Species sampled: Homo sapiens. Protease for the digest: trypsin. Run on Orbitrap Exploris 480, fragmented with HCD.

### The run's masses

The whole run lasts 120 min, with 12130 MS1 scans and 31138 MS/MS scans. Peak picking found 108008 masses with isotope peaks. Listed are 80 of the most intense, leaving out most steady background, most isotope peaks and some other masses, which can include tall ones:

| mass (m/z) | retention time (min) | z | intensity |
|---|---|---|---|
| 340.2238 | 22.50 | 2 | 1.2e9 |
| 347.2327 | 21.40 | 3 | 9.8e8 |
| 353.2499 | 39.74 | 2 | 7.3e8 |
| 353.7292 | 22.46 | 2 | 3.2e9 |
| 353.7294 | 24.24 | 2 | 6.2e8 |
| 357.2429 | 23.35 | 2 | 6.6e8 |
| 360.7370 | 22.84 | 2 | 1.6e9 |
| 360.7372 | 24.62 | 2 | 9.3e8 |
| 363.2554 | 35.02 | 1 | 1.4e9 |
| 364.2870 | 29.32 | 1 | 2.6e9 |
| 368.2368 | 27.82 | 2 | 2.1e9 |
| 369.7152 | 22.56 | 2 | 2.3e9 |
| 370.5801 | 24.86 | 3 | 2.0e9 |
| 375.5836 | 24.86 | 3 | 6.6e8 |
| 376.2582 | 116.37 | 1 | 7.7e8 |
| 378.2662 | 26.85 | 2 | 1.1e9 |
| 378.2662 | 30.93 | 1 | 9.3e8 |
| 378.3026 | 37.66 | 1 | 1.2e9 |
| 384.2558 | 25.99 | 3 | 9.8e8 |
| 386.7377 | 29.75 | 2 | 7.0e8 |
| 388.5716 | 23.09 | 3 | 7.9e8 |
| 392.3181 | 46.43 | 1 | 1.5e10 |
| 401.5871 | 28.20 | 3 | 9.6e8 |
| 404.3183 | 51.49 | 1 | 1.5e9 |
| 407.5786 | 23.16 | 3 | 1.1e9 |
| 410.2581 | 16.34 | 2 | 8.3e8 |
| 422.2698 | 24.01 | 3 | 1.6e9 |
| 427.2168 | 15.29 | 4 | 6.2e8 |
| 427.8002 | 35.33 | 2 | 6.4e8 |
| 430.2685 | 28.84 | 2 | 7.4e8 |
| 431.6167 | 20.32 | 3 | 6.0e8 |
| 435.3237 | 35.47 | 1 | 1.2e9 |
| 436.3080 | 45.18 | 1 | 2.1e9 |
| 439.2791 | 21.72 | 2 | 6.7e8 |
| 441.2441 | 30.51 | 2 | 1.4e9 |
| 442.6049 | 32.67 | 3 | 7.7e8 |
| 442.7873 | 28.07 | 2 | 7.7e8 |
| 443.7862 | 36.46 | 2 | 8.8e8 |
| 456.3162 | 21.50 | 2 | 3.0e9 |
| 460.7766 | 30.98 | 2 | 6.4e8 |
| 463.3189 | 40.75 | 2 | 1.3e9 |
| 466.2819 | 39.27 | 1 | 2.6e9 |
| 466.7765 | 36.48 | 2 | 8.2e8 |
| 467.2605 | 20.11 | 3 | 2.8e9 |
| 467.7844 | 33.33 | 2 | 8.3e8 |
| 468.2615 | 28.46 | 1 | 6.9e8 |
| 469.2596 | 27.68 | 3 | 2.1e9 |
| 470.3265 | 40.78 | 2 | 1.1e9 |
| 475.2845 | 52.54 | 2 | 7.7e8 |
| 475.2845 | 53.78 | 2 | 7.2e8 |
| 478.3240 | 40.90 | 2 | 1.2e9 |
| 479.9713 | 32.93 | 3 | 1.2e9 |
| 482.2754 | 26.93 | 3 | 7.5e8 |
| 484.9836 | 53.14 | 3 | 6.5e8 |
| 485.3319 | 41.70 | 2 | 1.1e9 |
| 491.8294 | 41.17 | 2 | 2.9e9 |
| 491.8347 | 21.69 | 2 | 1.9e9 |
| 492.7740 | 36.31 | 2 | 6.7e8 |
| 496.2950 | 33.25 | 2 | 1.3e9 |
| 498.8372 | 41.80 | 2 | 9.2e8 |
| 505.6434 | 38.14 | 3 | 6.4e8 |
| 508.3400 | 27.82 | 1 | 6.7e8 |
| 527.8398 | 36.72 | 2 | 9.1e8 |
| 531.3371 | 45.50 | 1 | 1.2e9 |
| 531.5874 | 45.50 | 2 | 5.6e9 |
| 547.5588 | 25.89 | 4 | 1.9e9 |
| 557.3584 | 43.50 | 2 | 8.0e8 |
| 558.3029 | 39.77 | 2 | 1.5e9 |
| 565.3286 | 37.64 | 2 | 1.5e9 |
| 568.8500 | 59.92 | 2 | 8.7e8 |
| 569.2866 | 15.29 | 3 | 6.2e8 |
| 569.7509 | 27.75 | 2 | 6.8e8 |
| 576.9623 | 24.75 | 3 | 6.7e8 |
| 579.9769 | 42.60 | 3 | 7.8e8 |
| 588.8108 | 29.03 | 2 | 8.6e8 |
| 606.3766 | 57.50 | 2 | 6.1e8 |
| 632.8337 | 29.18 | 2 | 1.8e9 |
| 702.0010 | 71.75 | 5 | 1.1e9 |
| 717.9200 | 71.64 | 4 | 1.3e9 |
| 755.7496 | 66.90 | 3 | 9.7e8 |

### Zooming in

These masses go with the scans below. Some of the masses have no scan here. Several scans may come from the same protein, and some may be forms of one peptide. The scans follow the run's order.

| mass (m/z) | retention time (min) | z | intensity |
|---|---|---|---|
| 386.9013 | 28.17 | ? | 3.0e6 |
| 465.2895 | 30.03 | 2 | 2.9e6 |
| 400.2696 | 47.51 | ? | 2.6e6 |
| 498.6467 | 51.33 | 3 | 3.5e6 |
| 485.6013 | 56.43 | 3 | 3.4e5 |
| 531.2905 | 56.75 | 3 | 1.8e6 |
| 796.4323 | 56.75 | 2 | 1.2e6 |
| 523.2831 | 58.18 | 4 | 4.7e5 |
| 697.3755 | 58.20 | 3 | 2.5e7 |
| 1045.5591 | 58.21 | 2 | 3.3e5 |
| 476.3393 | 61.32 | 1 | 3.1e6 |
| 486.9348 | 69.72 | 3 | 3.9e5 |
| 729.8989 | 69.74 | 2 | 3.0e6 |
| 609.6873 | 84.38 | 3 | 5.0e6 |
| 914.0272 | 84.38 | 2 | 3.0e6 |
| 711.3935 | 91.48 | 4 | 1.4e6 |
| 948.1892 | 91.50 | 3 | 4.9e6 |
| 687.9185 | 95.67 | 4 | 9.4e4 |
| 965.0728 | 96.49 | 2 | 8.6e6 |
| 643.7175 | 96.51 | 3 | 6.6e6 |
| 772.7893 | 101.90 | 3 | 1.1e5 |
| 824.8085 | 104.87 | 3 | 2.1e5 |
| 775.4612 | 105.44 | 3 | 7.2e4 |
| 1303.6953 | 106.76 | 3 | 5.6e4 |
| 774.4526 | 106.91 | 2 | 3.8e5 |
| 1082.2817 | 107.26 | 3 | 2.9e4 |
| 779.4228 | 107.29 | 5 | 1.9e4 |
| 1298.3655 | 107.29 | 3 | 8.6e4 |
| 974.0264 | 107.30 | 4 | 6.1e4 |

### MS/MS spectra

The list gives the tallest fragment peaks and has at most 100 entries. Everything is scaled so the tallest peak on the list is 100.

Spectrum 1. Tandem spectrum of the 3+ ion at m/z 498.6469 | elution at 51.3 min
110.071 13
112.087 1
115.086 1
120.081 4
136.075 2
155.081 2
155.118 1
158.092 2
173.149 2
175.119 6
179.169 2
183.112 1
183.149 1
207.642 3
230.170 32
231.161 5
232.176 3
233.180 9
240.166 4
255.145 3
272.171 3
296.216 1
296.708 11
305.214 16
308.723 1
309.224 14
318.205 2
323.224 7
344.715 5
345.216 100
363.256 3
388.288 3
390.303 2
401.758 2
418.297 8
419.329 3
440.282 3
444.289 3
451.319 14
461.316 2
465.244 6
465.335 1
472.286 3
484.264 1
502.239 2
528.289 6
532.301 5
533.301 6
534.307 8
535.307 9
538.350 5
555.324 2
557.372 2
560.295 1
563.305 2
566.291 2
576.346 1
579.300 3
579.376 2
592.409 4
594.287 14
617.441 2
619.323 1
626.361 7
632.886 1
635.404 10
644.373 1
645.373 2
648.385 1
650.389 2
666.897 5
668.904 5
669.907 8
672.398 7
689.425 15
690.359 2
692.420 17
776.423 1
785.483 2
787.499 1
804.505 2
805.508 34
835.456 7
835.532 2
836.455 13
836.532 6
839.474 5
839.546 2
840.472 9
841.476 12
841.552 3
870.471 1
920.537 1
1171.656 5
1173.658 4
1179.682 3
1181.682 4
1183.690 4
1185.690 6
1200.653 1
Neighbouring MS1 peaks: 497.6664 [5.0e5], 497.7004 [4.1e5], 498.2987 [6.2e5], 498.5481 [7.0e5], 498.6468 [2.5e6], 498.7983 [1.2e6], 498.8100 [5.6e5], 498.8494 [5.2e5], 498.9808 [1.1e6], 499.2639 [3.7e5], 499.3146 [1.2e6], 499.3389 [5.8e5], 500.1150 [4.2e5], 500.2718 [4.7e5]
Suggested sequence: [TMTpro]-RLN[Deamidated]IGPSK[TMTpro]
ID confidence: very strong, 99%
Ion assignments: 451.32 (y1), 538.35 (y2), 635.40 (y3), 318.21 (y3^2), 692.42 (y4), 805.51 (y5), 920.54 (y6), 461.32 (b1), 231.16 (b1^2), 689.43 (b3), 345.22 (b3^2), 401.76 (b4^2), 787.50 (y5-H2O), 557.37 (b2-NH3), 672.40 (b3-NH3), 785.48 (b4-NH3), 112.09 (Imm-R-NH3), 305.21 (tag ion)

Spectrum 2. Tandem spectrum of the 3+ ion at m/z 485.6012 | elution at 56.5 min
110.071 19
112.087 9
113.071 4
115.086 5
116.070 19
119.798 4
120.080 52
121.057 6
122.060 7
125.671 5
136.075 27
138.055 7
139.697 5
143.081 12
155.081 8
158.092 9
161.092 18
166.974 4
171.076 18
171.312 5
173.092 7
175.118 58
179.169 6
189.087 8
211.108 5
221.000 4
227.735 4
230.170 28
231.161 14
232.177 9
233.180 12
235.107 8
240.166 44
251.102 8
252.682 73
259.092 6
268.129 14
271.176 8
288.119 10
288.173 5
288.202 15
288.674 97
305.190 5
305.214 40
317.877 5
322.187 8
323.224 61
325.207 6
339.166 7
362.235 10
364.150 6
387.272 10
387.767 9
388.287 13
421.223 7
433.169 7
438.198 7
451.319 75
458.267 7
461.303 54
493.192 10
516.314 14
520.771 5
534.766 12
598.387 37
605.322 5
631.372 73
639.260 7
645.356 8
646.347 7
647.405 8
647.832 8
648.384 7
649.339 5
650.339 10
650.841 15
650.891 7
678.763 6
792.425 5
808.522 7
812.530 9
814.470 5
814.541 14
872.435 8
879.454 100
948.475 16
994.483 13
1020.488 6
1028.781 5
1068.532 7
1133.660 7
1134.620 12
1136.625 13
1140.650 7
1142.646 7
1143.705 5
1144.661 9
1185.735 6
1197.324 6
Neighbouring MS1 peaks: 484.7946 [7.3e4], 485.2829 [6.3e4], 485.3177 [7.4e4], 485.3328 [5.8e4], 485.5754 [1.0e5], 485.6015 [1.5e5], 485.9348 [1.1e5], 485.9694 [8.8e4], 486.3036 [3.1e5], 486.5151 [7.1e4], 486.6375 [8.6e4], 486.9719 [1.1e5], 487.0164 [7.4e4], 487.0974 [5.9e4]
Suggested sequence: [TMTpro]-RDSFQ[Deamidated]EVLR
ID confidence: very strong, 99%
Ion assignments: 175.12 (y1), 288.20 (y2), 387.27 (y3), 516.31 (y4), 645.36 (y5), 792.43 (y6), 879.45 (y7), 994.48 (y8), 231.16 (b1^2), 288.67 (b2^2), 1068.53 (b6), 534.77 (b6^2), 158.09 (y1-NH3), 271.18 (y2-NH3), 646.35 (b3-NH3), 364.15 (internal-SFQ[Deamidated]), 493.19 (internal-SFQ[Deamidated]E), 112.09 (Imm-R-NH3), 120.08 (Imm-F), 305.21 (tag ion)

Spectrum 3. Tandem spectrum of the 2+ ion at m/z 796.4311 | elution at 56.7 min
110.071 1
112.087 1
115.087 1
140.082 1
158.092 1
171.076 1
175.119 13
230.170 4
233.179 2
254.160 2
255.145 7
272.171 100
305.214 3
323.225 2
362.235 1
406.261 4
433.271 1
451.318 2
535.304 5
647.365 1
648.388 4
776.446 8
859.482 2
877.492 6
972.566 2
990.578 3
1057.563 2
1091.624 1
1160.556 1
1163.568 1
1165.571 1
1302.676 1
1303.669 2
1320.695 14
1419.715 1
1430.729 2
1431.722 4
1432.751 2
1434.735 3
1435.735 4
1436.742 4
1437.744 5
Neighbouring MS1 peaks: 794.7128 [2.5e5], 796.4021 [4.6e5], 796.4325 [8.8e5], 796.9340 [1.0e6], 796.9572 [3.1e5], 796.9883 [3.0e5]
Suggested sequence: [TMTpro]-TELQTITNDPR
ID confidence: very strong, 99%
Ion assignments: 175.12 (y1), 272.17 (y2), 1057.56 (y9), 406.26 (b1), 535.30 (b2), 648.39 (b3), 776.45 (b4), 877.49 (b5), 990.58 (b6), 1091.62 (b7), 1320.70 (b9), 158.09 (y1-NH3), 254.16 (y2-H2O), 255.15 (y2-NH3), 859.48 (b5-H2O), 972.57 (b6-H2O), 1302.68 (b9-H2O), 1303.67 (b9-NH3), 112.09 (Imm-R-NH3), 305.21 (tag ion)

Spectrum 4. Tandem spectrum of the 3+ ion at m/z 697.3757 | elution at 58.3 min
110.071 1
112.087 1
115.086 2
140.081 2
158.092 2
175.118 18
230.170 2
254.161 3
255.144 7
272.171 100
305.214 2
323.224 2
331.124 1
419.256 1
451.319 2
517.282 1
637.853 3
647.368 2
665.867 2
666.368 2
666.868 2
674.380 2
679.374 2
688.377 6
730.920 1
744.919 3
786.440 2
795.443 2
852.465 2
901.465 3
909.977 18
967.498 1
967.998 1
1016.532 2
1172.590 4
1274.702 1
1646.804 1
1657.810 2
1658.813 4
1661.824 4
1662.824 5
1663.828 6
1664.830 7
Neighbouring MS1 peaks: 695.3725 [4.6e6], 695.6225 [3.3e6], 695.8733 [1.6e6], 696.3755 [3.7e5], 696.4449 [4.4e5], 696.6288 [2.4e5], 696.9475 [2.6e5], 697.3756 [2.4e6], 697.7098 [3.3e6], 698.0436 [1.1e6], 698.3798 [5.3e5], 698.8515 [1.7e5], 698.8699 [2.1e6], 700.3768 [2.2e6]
Relative to scan 3, this peptide measures about 498.26 Da heavier. The peaks in common include scan 3's y1 and y2. Shifted by that mass: scan 3's b4 to 1274.70 (b8 here).
Suggested sequence: [TMTpro]-NIDRTELQTITNDPR
ID confidence: very strong, 99%
Ion assignments: 175.12 (y1), 272.17 (y2), 419.26 (b1), 647.37 (b3), 517.28 (b6^2), 1274.70 (b8), 637.85 (b8^2), 688.38 (b9^2), 744.92 (b10^2), 795.44 (b11^2), 852.47 (b12^2), 909.98 (b13^2), 158.09 (y1-NH3), 254.16 (y2-H2O), 255.14 (y2-NH3), 786.44 (b4-NH3), 1016.53 (b6-NH3), 679.37 (b9-H2O^2), 901.47 (b13-NH3^2), 331.12 (internal-TND), 112.09 (Imm-R-NH3), 305.21 (tag ion)

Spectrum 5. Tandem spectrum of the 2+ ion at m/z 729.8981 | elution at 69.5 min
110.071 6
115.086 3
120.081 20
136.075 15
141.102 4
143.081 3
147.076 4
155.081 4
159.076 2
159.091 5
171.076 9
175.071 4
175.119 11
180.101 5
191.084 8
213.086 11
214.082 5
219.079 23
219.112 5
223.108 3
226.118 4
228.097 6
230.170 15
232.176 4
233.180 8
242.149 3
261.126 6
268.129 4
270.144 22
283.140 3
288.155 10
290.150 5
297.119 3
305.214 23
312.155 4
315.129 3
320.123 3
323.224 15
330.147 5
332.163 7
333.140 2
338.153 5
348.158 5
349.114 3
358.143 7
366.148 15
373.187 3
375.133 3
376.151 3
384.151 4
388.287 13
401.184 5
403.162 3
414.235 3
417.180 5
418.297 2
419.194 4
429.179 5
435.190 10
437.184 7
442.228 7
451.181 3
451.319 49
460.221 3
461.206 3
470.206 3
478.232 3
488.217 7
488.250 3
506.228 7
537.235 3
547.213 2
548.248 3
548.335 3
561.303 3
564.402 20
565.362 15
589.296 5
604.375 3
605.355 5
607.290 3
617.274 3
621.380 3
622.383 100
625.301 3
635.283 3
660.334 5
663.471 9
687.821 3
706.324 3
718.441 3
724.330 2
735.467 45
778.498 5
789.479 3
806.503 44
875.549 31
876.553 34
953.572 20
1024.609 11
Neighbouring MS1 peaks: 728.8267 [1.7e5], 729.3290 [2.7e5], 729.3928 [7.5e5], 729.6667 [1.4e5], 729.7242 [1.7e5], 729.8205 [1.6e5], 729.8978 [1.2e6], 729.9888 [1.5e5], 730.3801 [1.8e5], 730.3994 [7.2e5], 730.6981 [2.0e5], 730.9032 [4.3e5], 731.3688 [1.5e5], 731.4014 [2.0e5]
Suggested sequence: SSIM[Oxidation]AFAIGNK[TMTpro]
ID confidence: very strong, 99%
Ion assignments: 451.32 (y1), 565.36 (y2), 622.38 (y3), 735.47 (y4), 806.50 (y5), 953.57 (y6), 1024.61 (y7), 175.07 (b2), 288.16 (b3), 435.19 (b4), 506.23 (b5), 724.33 (b7), 548.34 (y2-NH3), 604.38 (y3-H2O), 605.36 (y3-NH3), 718.44 (y4-NH3), 789.48 (y5-NH3), 270.14 (b3-H2O), 417.18 (b4-H2O), 442.23 (b5-CH4SO), 488.22 (b5-H2O), 589.30 (b6-CH4SO), 635.28 (b6-H2O), 660.33 (b7-CH4SO), 706.32 (b7-H2O), 147.08 (a2), 478.23 (a5), 191.08 (internal-M[Oxidation]A-CO), 219.08 (internal-M[Oxidation]A), 219.11 (internal-AF), 242.15 (internal-AIG), 261.13 (internal-IM[Oxidation]), 290.15 (internal-AFA), 330.15 (internal-SIM[Oxidation]-H2O), 332.16 (internal-IM[Oxidation]A), 348.16 (internal-SIM[Oxidation]), 366.15 (internal-M[Oxidation]AF), 419.19 (internal-SIM[Oxidation]A), 437.18 (internal-M[Oxidation]AFA), 120.08 (Imm-F), 305.21 (tag ion)

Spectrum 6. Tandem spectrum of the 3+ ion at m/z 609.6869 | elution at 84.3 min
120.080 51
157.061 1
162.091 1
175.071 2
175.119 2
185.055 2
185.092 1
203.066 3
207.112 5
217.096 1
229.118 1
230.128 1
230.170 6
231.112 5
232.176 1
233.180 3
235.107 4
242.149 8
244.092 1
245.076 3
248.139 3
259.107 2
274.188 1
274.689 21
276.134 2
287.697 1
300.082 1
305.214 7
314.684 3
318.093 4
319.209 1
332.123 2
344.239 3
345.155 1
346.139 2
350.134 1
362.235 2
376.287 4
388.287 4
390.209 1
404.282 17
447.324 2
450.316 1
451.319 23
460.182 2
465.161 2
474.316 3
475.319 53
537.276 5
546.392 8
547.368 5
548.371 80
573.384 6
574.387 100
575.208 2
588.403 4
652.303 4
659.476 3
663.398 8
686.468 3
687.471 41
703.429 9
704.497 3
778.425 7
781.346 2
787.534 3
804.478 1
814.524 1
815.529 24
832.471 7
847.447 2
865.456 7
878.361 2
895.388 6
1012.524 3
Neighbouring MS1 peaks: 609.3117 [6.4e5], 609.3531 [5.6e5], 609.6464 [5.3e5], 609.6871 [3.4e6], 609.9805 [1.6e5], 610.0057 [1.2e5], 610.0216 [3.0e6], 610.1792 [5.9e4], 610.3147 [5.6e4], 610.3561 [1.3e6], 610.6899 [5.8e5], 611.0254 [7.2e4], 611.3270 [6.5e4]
Suggested sequence: [TMTpro]-VAVIQFSDDPK[TMTpro]
ID confidence: very strong, 99%
Ion assignments: 451.32 (y1), 548.37 (y2), 274.69 (y2^2), 663.40 (y3), 778.43 (y4), 865.46 (y5), 1012.52 (y6), 404.28 (b1), 475.32 (b2), 574.39 (b3), 687.47 (b4), 815.53 (b5), 847.45 (y5-H2O), 376.29 (a1), 447.32 (a2), 546.39 (a3), 659.48 (a4), 787.53 (a5), 175.07 (internal-SD-CO), 185.06 (internal-SD-H2O), 203.07 (internal-SD), 207.11 (internal-FS-CO), 217.10 (internal-FS-H2O), 235.11 (internal-FS), 242.15 (internal-IQ), 248.14 (internal-QF-CO), 276.13 (internal-QF), 300.08 (internal-SDD-H2O), 318.09 (internal-SDD), 332.12 (internal-FSD-H2O), 350.13 (internal-FSD), 465.16 (internal-FSDD), 120.08 (Imm-F), 305.21 (tag ion)

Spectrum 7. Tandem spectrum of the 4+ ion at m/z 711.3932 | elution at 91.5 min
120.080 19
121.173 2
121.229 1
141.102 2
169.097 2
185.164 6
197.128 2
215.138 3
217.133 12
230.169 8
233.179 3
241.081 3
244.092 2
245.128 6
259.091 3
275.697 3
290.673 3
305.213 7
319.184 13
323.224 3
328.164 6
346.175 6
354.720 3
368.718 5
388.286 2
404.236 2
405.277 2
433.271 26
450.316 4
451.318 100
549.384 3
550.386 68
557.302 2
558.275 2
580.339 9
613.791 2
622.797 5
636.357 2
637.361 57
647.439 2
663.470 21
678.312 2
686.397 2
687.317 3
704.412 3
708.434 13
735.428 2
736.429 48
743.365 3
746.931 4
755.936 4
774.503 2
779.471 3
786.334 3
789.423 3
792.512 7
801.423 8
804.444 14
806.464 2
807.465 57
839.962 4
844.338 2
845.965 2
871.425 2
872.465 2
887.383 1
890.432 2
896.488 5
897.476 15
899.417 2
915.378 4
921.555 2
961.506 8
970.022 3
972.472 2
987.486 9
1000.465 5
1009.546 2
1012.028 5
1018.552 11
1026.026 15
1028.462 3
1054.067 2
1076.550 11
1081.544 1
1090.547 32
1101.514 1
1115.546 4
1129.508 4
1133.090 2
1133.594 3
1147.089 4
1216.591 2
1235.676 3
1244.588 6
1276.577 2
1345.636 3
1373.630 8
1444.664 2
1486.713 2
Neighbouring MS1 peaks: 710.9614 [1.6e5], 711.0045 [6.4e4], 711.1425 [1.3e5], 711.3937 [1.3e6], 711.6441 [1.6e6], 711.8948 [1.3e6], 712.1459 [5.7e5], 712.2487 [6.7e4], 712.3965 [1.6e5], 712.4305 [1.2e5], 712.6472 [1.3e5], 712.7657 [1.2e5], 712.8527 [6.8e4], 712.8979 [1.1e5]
Suggested sequence: [TMTpro]-QFGVAPFTIARN[Deamidated]ADQEELVK[TMTpro]
ID confidence: very strong, 99%
Ion assignments: 451.32 (y1), 550.39 (y2), 275.70 (y2^2), 663.47 (y3), 792.51 (y4), 921.56 (y5), 1235.68 (y8), 789.42 (y11^2), 845.97 (y12^2), 896.49 (y13^2), 970.02 (y14^2), 1018.55 (y15^2), 1054.07 (y16^2), 433.27 (b1), 580.34 (b2), 637.36 (b3), 736.43 (b4), 807.47 (b5), 746.93 (b11^2), 804.44 (b12^2), 839.96 (b13^2), 897.48 (b14^2), 961.51 (b15^2), 1026.03 (b16^2), 1090.55 (b17^2), 1147.09 (b18^2), 774.50 (y4-H2O), 1009.55 (y15-H2O^2), 1081.54 (b17-H2O^2), 405.28 (a1), 708.43 (a4), 779.47 (a5), 141.10 (internal-AP-CO), 169.10 (internal-AP), 197.13 (internal-TI-H2O), 215.14 (internal-TI), 217.13 (internal-PF-CO), 241.08 (internal-EE-H2O), 244.09 (internal-DQ), 245.13 (internal-PF), 259.09 (internal-EE), 328.16 (internal-PFT-H2O), 346.18 (internal-PFT), 686.40 (internal-PFTIAR), 120.08 (Imm-F), 305.21 (tag ion)

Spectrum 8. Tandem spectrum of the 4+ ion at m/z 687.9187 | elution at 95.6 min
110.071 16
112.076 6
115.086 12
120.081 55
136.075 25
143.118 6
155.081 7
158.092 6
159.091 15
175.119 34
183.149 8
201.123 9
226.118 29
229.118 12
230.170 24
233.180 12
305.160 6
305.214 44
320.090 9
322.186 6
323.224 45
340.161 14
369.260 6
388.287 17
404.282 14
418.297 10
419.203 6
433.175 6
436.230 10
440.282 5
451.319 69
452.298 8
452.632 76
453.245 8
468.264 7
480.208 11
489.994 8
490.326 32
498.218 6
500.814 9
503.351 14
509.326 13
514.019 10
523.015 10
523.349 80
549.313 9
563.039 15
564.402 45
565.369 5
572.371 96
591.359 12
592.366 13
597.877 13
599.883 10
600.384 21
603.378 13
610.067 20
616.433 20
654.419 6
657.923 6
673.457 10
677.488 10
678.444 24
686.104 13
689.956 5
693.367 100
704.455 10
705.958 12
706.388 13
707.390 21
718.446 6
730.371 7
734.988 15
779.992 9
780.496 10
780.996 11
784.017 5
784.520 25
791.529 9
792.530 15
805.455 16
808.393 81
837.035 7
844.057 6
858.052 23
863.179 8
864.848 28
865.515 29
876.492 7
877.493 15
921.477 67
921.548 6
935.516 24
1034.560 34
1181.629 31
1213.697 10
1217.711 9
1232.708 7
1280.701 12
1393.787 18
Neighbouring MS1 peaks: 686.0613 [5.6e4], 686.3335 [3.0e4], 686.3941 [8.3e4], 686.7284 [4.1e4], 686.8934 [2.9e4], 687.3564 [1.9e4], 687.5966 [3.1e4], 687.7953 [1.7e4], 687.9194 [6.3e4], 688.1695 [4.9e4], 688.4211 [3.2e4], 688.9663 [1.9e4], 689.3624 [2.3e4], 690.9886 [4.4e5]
Suggested sequence: [TMTpro]-K[TMTpro]K[TMTpro]ADIVFLLDGSINFR
ID confidence: very strong, 99%
Ion assignments: 175.12 (y1), 322.19 (y2), 436.23 (y3), 549.31 (y4), 693.37 (y6), 808.39 (y7), 921.48 (y8), 1034.56 (y9), 1181.63 (y10), 1280.70 (y11), 1393.79 (y12), 369.26 (b1^2), 678.44 (b4^2), 452.63 (b4^3), 734.99 (b5^2), 490.33 (b5^3), 784.52 (b6^2), 523.35 (b6^3), 858.05 (b7^2), 572.37 (b7^3), 610.07 (b8^3), 686.10 (b10^3), 158.09 (y1-NH3), 305.16 (y2-NH3), 419.20 (y3-NH3), 201.12 (internal-SI), 229.12 (internal-DI), 120.08 (Imm-F), 305.21 (tag ion)

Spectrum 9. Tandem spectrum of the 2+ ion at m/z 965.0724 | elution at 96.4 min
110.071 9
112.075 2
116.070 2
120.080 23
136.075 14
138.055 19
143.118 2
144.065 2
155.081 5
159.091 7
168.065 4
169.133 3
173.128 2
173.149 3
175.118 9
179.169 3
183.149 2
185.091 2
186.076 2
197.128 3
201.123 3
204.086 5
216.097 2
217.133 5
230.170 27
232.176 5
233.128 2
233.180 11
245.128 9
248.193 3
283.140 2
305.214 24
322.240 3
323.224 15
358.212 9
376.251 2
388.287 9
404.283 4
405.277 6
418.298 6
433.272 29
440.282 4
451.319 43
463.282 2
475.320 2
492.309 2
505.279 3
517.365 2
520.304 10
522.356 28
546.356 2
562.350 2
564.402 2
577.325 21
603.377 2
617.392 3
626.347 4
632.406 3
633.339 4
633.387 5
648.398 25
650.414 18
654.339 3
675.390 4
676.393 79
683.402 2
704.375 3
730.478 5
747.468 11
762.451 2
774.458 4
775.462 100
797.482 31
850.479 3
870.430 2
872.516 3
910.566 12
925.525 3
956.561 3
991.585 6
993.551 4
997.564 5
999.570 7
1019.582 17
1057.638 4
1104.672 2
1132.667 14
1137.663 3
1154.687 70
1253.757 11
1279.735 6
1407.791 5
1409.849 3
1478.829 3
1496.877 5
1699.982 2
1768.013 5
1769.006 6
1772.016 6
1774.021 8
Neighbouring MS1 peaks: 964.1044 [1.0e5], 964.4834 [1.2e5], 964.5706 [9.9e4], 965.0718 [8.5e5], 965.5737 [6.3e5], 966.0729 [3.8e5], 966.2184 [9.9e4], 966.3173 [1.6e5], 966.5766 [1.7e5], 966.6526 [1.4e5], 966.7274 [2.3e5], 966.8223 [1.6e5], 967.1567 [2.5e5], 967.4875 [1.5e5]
Suggested sequence: [TMTpro]-QSGVVPFIFQAK[TMTpro]
ID confidence: very strong, 99%
Ion assignments: 451.32 (y1), 522.36 (y2), 650.41 (y3), 797.48 (y4), 910.57 (y5), 1057.64 (y6), 1154.69 (y7), 1253.76 (y8), 1409.85 (y10), 1496.88 (y11), 433.27 (b1), 520.30 (b2), 577.33 (b3), 676.39 (b4), 775.46 (b5), 872.52 (b6), 1019.58 (b7), 1132.67 (b8), 1279.74 (b9), 1407.79 (b10), 1478.83 (b11), 632.41 (y3-H2O), 633.39 (y3-NH3), 1137.66 (y7-NH3), 405.28 (a1), 492.31 (a2), 648.40 (a4), 747.47 (a5), 991.59 (a7), 1104.67 (a8), 956.56 (parent-NH3^2), 169.13 (internal-VP-CO), 197.13 (internal-VP), 217.13 (internal-PF-CO), 245.13 (internal-PF), 358.21 (internal-PFI), 505.28 (internal-PFIF), 633.34 (internal-PFIFQ), 704.38 (internal-PFIFQA), 120.08 (Imm-F), 305.21 (tag ion)

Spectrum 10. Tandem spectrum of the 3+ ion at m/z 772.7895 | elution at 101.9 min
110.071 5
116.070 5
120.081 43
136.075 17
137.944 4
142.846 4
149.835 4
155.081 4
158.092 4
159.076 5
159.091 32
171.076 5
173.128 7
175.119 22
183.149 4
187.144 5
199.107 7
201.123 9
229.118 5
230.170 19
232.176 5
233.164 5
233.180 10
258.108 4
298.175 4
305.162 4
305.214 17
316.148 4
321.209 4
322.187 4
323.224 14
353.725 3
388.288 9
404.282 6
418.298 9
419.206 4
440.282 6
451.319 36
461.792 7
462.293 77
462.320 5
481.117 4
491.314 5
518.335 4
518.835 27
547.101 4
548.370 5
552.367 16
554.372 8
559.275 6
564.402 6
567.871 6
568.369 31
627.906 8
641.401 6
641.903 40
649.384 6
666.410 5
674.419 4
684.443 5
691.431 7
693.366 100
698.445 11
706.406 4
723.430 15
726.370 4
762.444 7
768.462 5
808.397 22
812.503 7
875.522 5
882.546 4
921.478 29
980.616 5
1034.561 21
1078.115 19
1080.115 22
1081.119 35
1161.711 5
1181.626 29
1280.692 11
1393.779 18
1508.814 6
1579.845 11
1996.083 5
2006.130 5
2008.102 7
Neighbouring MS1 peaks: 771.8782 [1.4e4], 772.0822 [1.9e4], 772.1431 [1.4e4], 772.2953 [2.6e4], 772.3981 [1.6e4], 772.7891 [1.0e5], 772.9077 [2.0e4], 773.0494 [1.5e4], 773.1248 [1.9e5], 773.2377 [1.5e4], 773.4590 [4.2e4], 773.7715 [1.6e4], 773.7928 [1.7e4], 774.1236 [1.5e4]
Relative to scan 8, this peptide measures about 432.30 Da lighter. Shared peaks include that scan's y2, y6, y7, y8, y9, y10, y11 and y12. Shifted by that mass, divided by the ion's charge: that scan's b4^2 to 462.29 (b3^2 here), b5^2 to 518.84 (b4^2 here), b6^2 to 568.37 (b5^2 here), b7^2 to 641.90 (b6^2 here).
Suggested sequence: [TMTpro]-K[TMTpro]ADIVFLLDGSINFR
ID confidence: very strong, 99%
Ion assignments: 175.12 (y1), 322.19 (y2), 693.37 (y6), 808.40 (y7), 921.48 (y8), 1034.56 (y9), 1181.63 (y10), 1280.69 (y11), 1393.78 (y12), 1508.81 (y13), 1579.85 (y14), 462.29 (b3^2), 518.84 (b4^2), 568.37 (b5^2), 641.90 (b6^2), 698.45 (b7^2), 812.50 (b9^2), 158.09 (y1-NH3), 305.16 (y2-NH3), 419.21 (y3-NH3), 875.52 (b11-H2O^2), 173.13 (internal-SI-CO), 201.12 (internal-SI), 229.12 (internal-DI), 120.08 (Imm-F), 305.21 (tag ion)

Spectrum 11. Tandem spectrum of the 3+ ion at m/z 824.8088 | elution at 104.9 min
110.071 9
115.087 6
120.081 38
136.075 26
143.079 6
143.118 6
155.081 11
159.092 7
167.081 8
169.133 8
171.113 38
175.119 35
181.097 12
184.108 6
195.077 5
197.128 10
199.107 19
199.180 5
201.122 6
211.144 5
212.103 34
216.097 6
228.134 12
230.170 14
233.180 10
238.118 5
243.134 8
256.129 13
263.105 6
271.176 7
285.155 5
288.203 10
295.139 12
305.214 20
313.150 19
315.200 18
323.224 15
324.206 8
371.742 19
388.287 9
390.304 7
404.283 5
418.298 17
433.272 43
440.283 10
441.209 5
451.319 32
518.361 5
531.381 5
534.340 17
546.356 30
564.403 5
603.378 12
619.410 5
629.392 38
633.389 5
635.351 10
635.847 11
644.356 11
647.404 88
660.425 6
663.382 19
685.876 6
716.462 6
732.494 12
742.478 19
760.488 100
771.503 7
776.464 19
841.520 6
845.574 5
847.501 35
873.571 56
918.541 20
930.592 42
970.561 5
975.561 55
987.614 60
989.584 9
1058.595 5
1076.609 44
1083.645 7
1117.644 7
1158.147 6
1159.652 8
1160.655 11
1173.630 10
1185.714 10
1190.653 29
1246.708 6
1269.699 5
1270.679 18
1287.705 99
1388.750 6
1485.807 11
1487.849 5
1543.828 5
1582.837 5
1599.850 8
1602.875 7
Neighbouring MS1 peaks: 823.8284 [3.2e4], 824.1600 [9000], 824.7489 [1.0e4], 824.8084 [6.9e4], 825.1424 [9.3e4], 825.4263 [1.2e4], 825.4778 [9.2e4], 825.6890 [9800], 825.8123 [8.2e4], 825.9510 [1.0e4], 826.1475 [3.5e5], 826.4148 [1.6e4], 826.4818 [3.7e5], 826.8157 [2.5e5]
Suggested sequence: [TMTpro]-QLTLLGGPTPNTGAALEFVLR
ID confidence: very strong, 99%
Ion assignments: 175.12 (y1), 288.20 (y2), 534.34 (y4), 663.38 (y5), 776.46 (y6), 847.50 (y7), 918.54 (y8), 975.56 (y9), 1076.61 (y10), 1190.65 (y11), 1287.71 (y12), 644.36 (y12^2), 1388.75 (y13), 1485.81 (y14), 1599.85 (y16), 433.27 (b1), 546.36 (b2), 647.40 (b3), 760.49 (b4), 873.57 (b5), 930.59 (b6), 987.61 (b7), 1185.71 (b9), 271.18 (y2-NH3), 1058.60 (y10-H2O), 1173.63 (y11-NH3), 1269.70 (y12-H2O), 1270.68 (y12-NH3), 635.35 (y12-H2O^2), 635.85 (y12-NH3^2), 685.88 (y13-H2O^2), 629.39 (b3-H2O), 742.48 (b4-H2O), 518.36 (a2), 619.41 (a3), 732.49 (a4), 845.57 (a5), 143.12 (internal-LG-CO), 155.08 (internal-GP), 171.11 (internal-LG), 181.10 (internal-PT-H2O), 184.11 (internal-PN-CO), 199.11 (internal-PT), 212.10 (internal-PN), 216.10 (internal-NT), 228.13 (internal-LGG), 238.12 (internal-GPT-H2O), 243.13 (internal-LE), 256.13 (internal-GPT), 295.14 (internal-TPN-H2O), 313.15 (internal-TPN), 441.21 (internal-PNTGA), 120.08 (Imm-F), 305.21 (tag ion)

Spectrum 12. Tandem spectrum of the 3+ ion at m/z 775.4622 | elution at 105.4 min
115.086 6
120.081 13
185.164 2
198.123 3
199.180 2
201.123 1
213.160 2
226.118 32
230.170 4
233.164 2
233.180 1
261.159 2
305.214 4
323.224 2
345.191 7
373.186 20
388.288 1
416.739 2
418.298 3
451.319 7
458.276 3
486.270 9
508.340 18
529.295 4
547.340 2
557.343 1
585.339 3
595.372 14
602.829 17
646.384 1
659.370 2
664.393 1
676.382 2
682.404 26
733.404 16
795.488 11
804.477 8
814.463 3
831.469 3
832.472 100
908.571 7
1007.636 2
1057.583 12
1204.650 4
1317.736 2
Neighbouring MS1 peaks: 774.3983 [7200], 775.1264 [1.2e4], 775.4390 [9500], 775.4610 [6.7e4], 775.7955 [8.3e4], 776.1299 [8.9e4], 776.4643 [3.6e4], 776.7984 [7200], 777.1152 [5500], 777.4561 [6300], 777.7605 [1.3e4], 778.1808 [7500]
Suggested sequence: [TMTpro]-IEEGVPQFLVLISSGK[TMTpro]
ID confidence: very strong, 99%
Ion assignments: 451.32 (y1), 508.34 (y2), 595.37 (y3), 682.40 (y4), 795.49 (y5), 908.57 (y6), 1007.64 (y7), 418.30 (b1), 547.34 (b2), 676.38 (b3), 733.40 (b4), 832.47 (b5), 1057.58 (b7), 1204.65 (b8), 1317.74 (b9), 664.39 (y4-H2O), 814.46 (b5-H2O), 804.48 (a5), 185.16 (internal-LV-CO), 198.12 (internal-PQ-CO), 201.12 (internal-IS), 213.16 (internal-LV), 226.12 (internal-PQ), 233.16 (internal-FL-CO), 261.16 (internal-FL), 373.19 (internal-PQF), 486.27 (internal-PQFL), 585.34 (internal-PQFLV), 120.08 (Imm-F), 305.21 (tag ion)

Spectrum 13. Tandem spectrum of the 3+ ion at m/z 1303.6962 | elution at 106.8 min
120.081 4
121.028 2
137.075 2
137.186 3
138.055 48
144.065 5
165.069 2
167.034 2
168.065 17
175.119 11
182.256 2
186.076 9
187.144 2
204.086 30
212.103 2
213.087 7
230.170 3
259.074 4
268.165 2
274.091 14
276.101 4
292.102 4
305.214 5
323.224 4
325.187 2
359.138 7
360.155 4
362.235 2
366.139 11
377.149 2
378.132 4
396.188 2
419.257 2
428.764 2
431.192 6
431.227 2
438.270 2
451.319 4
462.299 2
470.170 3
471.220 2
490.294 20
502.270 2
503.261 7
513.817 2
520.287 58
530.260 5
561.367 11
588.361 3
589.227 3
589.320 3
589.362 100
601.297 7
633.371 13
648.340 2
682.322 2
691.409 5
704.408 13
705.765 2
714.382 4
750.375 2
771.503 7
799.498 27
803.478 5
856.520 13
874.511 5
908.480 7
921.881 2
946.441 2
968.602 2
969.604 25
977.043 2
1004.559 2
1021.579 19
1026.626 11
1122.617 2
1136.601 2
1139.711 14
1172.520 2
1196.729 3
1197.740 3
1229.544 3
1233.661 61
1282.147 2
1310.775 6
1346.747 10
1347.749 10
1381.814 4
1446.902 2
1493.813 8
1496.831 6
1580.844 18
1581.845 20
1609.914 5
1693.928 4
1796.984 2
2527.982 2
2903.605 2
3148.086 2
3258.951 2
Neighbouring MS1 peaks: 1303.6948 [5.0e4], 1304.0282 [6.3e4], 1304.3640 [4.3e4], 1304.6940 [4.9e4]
Suggested sequence: [TMTpro]-GGAVPIGIGIGNADITEM[Oxidation]QTISFIPDFAVAIPTFR
ID confidence: very strong, 99%
Ion assignments: 175.12 (y1), 520.29 (y4), 633.37 (y5), 704.41 (y6), 803.48 (y7), 874.51 (y8), 1021.58 (y9), 1136.60 (y10), 1233.66 (y11), 1346.75 (y12), 1493.81 (y13), 1580.84 (y14), 1693.93 (y15), 362.24 (b1), 419.26 (b2), 490.29 (b3), 589.36 (b4), 799.50 (b6), 856.52 (b7), 969.60 (b8), 1026.63 (b9), 1139.71 (b10), 1196.73 (b11), 1310.78 (b12), 1381.81 (b13), 1496.83 (b14), 1609.91 (b15), 503.26 (y4-NH3), 1004.56 (y9-NH3), 462.30 (a3), 561.37 (a4), 771.50 (a6), 213.09 (internal-PD), 268.17 (internal-AVP), 276.10 (internal-M[Oxidation]Q), 325.19 (internal-GAVP), 359.14 (internal-M[Oxidation]QT-H2O), 360.16 (internal-PDF), 377.15 (internal-M[Oxidation]QT), 378.13 (internal-TEM[Oxidation]), 431.19 (internal-PDFA), 438.27 (internal-PIGIG), 530.26 (internal-PDFAV), 601.30 (internal-PDFAVA), 120.08 (Imm-F), 305.21 (tag ion), 1197.74 (b11 isotope), 1347.75 (y12 isotope), 1581.85 (y14 isotope)

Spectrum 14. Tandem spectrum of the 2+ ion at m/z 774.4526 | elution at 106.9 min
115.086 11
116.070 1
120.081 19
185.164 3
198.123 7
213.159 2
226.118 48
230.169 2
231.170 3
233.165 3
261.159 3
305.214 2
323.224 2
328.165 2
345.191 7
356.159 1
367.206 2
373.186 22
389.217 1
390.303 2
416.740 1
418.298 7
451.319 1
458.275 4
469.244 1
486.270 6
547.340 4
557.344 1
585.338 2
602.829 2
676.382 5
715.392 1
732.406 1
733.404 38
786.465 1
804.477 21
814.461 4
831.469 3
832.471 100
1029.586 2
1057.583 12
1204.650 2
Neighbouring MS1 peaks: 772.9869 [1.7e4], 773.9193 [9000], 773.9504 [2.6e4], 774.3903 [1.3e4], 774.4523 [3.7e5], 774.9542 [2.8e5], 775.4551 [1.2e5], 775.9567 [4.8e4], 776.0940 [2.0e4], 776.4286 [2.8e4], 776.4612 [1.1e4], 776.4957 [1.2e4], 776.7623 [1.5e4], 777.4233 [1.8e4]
Relative to scan 12, this peptide measures about 776.47 Da lighter. Shared peaks include that scan's b1, b2, b3, b4, b5, b7 and b8.
Suggested sequence: [TMTpro]-IEEGVPQFLVL
ID confidence: very strong, 99%
Ion assignments: 231.17 (y2), 418.30 (b1), 547.34 (b2), 676.38 (b3), 733.40 (b4), 832.47 (b5), 1057.58 (b7), 1204.65 (b8), 213.16 (y2-H2O), 715.39 (b4-H2O), 814.46 (b5-H2O), 390.30 (a1), 804.48 (a5), 1029.59 (a7), 198.12 (internal-PQ-CO), 226.12 (internal-PQ), 233.17 (internal-FL-CO), 261.16 (internal-FL), 373.19 (internal-PQF), 389.22 (internal-QFL), 486.27 (internal-PQFL), 585.34 (internal-PQFLV), 120.08 (Imm-F), 305.21 (tag ion)

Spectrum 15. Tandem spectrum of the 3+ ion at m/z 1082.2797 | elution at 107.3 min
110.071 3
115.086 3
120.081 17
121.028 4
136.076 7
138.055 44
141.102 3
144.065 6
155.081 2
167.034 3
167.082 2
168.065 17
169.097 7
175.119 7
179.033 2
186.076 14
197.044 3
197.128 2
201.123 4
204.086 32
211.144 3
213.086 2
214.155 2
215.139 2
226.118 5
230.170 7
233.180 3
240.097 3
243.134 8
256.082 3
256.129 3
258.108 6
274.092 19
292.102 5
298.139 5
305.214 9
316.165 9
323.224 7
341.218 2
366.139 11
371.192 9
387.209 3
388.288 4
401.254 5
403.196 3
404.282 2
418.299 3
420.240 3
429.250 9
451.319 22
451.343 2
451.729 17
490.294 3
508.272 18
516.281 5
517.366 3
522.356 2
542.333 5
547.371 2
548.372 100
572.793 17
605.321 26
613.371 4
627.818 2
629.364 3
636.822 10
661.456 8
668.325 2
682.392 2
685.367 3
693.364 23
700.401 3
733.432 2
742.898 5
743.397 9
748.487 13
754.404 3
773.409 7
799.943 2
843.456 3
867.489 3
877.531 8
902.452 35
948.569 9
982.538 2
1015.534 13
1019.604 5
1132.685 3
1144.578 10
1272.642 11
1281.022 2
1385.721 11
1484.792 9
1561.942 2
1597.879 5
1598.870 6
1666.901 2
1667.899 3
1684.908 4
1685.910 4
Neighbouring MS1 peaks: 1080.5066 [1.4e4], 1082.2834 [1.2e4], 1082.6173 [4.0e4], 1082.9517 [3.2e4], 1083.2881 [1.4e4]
Suggested sequence: [TMTpro]-NADPAELEQIVLSPAFILAAESLPK[TMTpro]
ID confidence: very strong, 99%
Ion assignments: 451.32 (y1), 548.37 (y2), 661.46 (y3), 748.49 (y4), 877.53 (y5), 948.57 (y6), 1019.60 (y7), 1132.69 (y8), 490.29 (b2), 605.32 (b3), 773.41 (b5), 902.45 (b6), 1015.53 (b7), 1144.58 (b8), 1272.64 (b9), 1385.72 (b10), 1484.79 (b11), 1597.88 (b12), 1684.91 (b13), 1666.90 (b13-H2O), 256.13 (internal-SPA), 298.14 (internal-PAE), 316.17 (internal-PAF), 341.22 (internal-QIV), 371.19 (internal-LEQ), 403.20 (internal-SPAF), 429.25 (internal-PAFI), 542.33 (internal-PAFIL), 613.37 (internal-PAFILA), 668.33 (internal-PAELEQ), 120.08 (Imm-F), 305.21 (tag ion), 1598.87 (b12 isotope), 1667.90 (b13-H2O isotope), 1685.91 (b13 isotope)

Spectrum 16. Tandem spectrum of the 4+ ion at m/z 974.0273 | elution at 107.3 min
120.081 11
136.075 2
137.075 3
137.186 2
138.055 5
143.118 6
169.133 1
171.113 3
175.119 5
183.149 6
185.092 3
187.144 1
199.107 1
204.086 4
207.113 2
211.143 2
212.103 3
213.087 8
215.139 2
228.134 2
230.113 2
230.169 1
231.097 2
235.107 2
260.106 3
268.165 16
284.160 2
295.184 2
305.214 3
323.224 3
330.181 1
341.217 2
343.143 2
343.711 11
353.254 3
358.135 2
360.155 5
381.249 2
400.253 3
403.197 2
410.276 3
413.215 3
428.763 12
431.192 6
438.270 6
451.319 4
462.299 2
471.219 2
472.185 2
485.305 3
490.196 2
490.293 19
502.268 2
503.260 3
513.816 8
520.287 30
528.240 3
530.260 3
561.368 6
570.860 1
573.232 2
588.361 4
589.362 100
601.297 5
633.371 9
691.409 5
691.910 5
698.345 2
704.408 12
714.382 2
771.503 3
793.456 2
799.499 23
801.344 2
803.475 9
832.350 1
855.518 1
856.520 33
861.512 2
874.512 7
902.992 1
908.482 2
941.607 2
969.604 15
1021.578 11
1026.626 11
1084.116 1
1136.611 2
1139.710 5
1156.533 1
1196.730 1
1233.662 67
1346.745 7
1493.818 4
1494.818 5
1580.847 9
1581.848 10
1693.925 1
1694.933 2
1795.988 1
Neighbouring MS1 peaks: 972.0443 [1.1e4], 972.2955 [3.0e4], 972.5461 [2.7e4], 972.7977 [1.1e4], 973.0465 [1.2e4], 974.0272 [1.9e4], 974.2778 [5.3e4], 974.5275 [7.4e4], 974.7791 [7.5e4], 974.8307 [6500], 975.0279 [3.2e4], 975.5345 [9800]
Compared with scan 13, the neutral mass is about 15.99 Da lighter. The peaks in common include scan 13's y8, y9, y10, y11, y12, y13, y14 and y15.
Suggested sequence: [TMTpro]-GGAVPIGIGIGNADITEMQTISFIPDFAVAIPTFR
ID confidence: very strong, 99%
Ion assignments: 175.12 (y1), 520.29 (y4), 633.37 (y5), 704.41 (y6), 803.48 (y7), 874.51 (y8), 1021.58 (y9), 1136.61 (y10), 1233.66 (y11), 1346.75 (y12), 1493.82 (y13), 1580.85 (y14), 1693.93 (y15), 490.29 (b3), 589.36 (b4), 799.50 (b6), 856.52 (b7), 969.60 (b8), 1026.63 (b9), 1139.71 (b10), 1196.73 (b11), 503.26 (y4-NH3), 462.30 (a3), 561.37 (a4), 771.50 (a6), 941.61 (a8), 143.12 (internal-AV-CO), 171.11 (internal-AV), 183.15 (internal-PI-CO), 185.09 (internal-PD-CO), 187.14 (internal-IT-CO), 199.11 (internal-PT), 207.11 (internal-SF-CO), 211.14 (internal-PI), 212.10 (internal-QT-H2O), 213.09 (internal-PD), 215.14 (internal-IT), 228.13 (internal-GAV), 230.11 (internal-QT), 231.10 (internal-TE), 235.11 (internal-SF), 260.11 (internal-MQ), 268.17 (internal-AVP), 341.22 (internal-IGIG), 358.14 (internal-GNAD), 360.16 (internal-PDF), 381.25 (internal-AVPI), 431.19 (internal-PDFA), 438.27 (internal-PIGIG), 490.20 (internal-TEMQ), 530.26 (internal-PDFAV), 601.30 (internal-PDFAVA), 120.08 (Imm-F), 305.21 (tag ion), 1494.82 (y13 isotope), 1581.85 (y14 isotope), 1694.93 (y15 isotope)

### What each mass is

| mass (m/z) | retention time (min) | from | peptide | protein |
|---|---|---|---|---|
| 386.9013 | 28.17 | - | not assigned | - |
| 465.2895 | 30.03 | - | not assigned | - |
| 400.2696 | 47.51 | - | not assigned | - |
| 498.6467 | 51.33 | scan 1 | [TMTpro]-RLN[Deamidated]IGPSK[TMTpro] | COL6A3 |
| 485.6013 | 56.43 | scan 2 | [TMTpro]-RDSFQ[Deamidated]EVLR | COL6A3 |
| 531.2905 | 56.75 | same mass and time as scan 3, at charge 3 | [TMTpro]-TELQTITNDPR | COL6A3 |
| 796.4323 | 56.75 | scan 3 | [TMTpro]-TELQTITNDPR | COL6A3 |
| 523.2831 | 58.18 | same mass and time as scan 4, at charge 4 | [TMTpro]-NIDRTELQTITNDPR | COL6A3 |
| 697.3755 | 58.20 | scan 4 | [TMTpro]-NIDRTELQTITNDPR | COL6A3 |
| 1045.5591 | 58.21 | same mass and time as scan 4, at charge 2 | [TMTpro]-NIDRTELQTITNDPR | COL6A3 |
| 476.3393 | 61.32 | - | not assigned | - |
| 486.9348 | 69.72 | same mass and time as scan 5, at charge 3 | SSIM[Oxidation]AFAIGNK[TMTpro] | COL6A3 |
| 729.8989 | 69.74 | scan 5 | SSIM[Oxidation]AFAIGNK[TMTpro] | COL6A3 |
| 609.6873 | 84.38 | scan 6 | [TMTpro]-VAVIQFSDDPK[TMTpro] | COL6A3 |
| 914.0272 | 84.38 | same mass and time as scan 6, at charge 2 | [TMTpro]-VAVIQFSDDPK[TMTpro] | COL6A3 |
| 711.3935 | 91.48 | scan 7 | [TMTpro]-QFGVAPFTIARN[Deamidated]ADQEELVK[TMTpro] | COL6A3 |
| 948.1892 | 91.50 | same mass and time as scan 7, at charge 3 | [TMTpro]-QFGVAPFTIARN[Deamidated]ADQEELVK[TMTpro] | COL6A3 |
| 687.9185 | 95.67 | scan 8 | [TMTpro]-K[TMTpro]K[TMTpro]ADIVFLLDGSINFR | COL6A3 |
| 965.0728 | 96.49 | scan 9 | [TMTpro]-QSGVVPFIFQAK[TMTpro] | COL6A3 |
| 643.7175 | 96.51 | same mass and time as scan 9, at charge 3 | [TMTpro]-QSGVVPFIFQAK[TMTpro] | COL6A3 |
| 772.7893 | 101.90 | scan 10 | [TMTpro]-K[TMTpro]ADIVFLLDGSINFR | COL6A3 |
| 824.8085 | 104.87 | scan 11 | [TMTpro]-QLTLLGGPTPNTGAALEFVLR | COL6A3 |
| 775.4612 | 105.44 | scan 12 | [TMTpro]-IEEGVPQFLVLISSGK[TMTpro] | COL6A3 |
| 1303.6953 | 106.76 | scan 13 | [TMTpro]-GGAVPIGIGIGNADITEM[Oxidation]QTISFIPDFAVAIPTFR | COL6A3 |
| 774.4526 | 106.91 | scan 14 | [TMTpro]-IEEGVPQFLVL | COL6A3 |
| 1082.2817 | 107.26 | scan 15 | [TMTpro]-NADPAELEQIVLSPAFILAAESLPK[TMTpro] | COL6A3 |
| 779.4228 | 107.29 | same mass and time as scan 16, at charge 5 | [TMTpro]-GGAVPIGIGIGNADITEMQTISFIPDFAVAIPTFR | COL6A3 |
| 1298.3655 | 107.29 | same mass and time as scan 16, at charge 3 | [TMTpro]-GGAVPIGIGIGNADITEMQTISFIPDFAVAIPTFR | COL6A3 |
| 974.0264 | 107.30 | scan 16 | [TMTpro]-GGAVPIGIGIGNADITEMQTISFIPDFAVAIPTFR | COL6A3 |

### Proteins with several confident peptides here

- Scans 1, 2, 3, 4, 5, 6, 7, 8, 9, 10, 11, 12, 13, 14, 15 and 16: 15 peptides of Collagen alpha-3(VI) chain (COL6A3, P12111). These scans cover residues 575-585, 965-1001, 1097-1117, 1158-1192, 1271-1281, 1332-1347, 1361-1380, 1465-1472, 1577-1591 and 1636-1660 of its 3177 residues.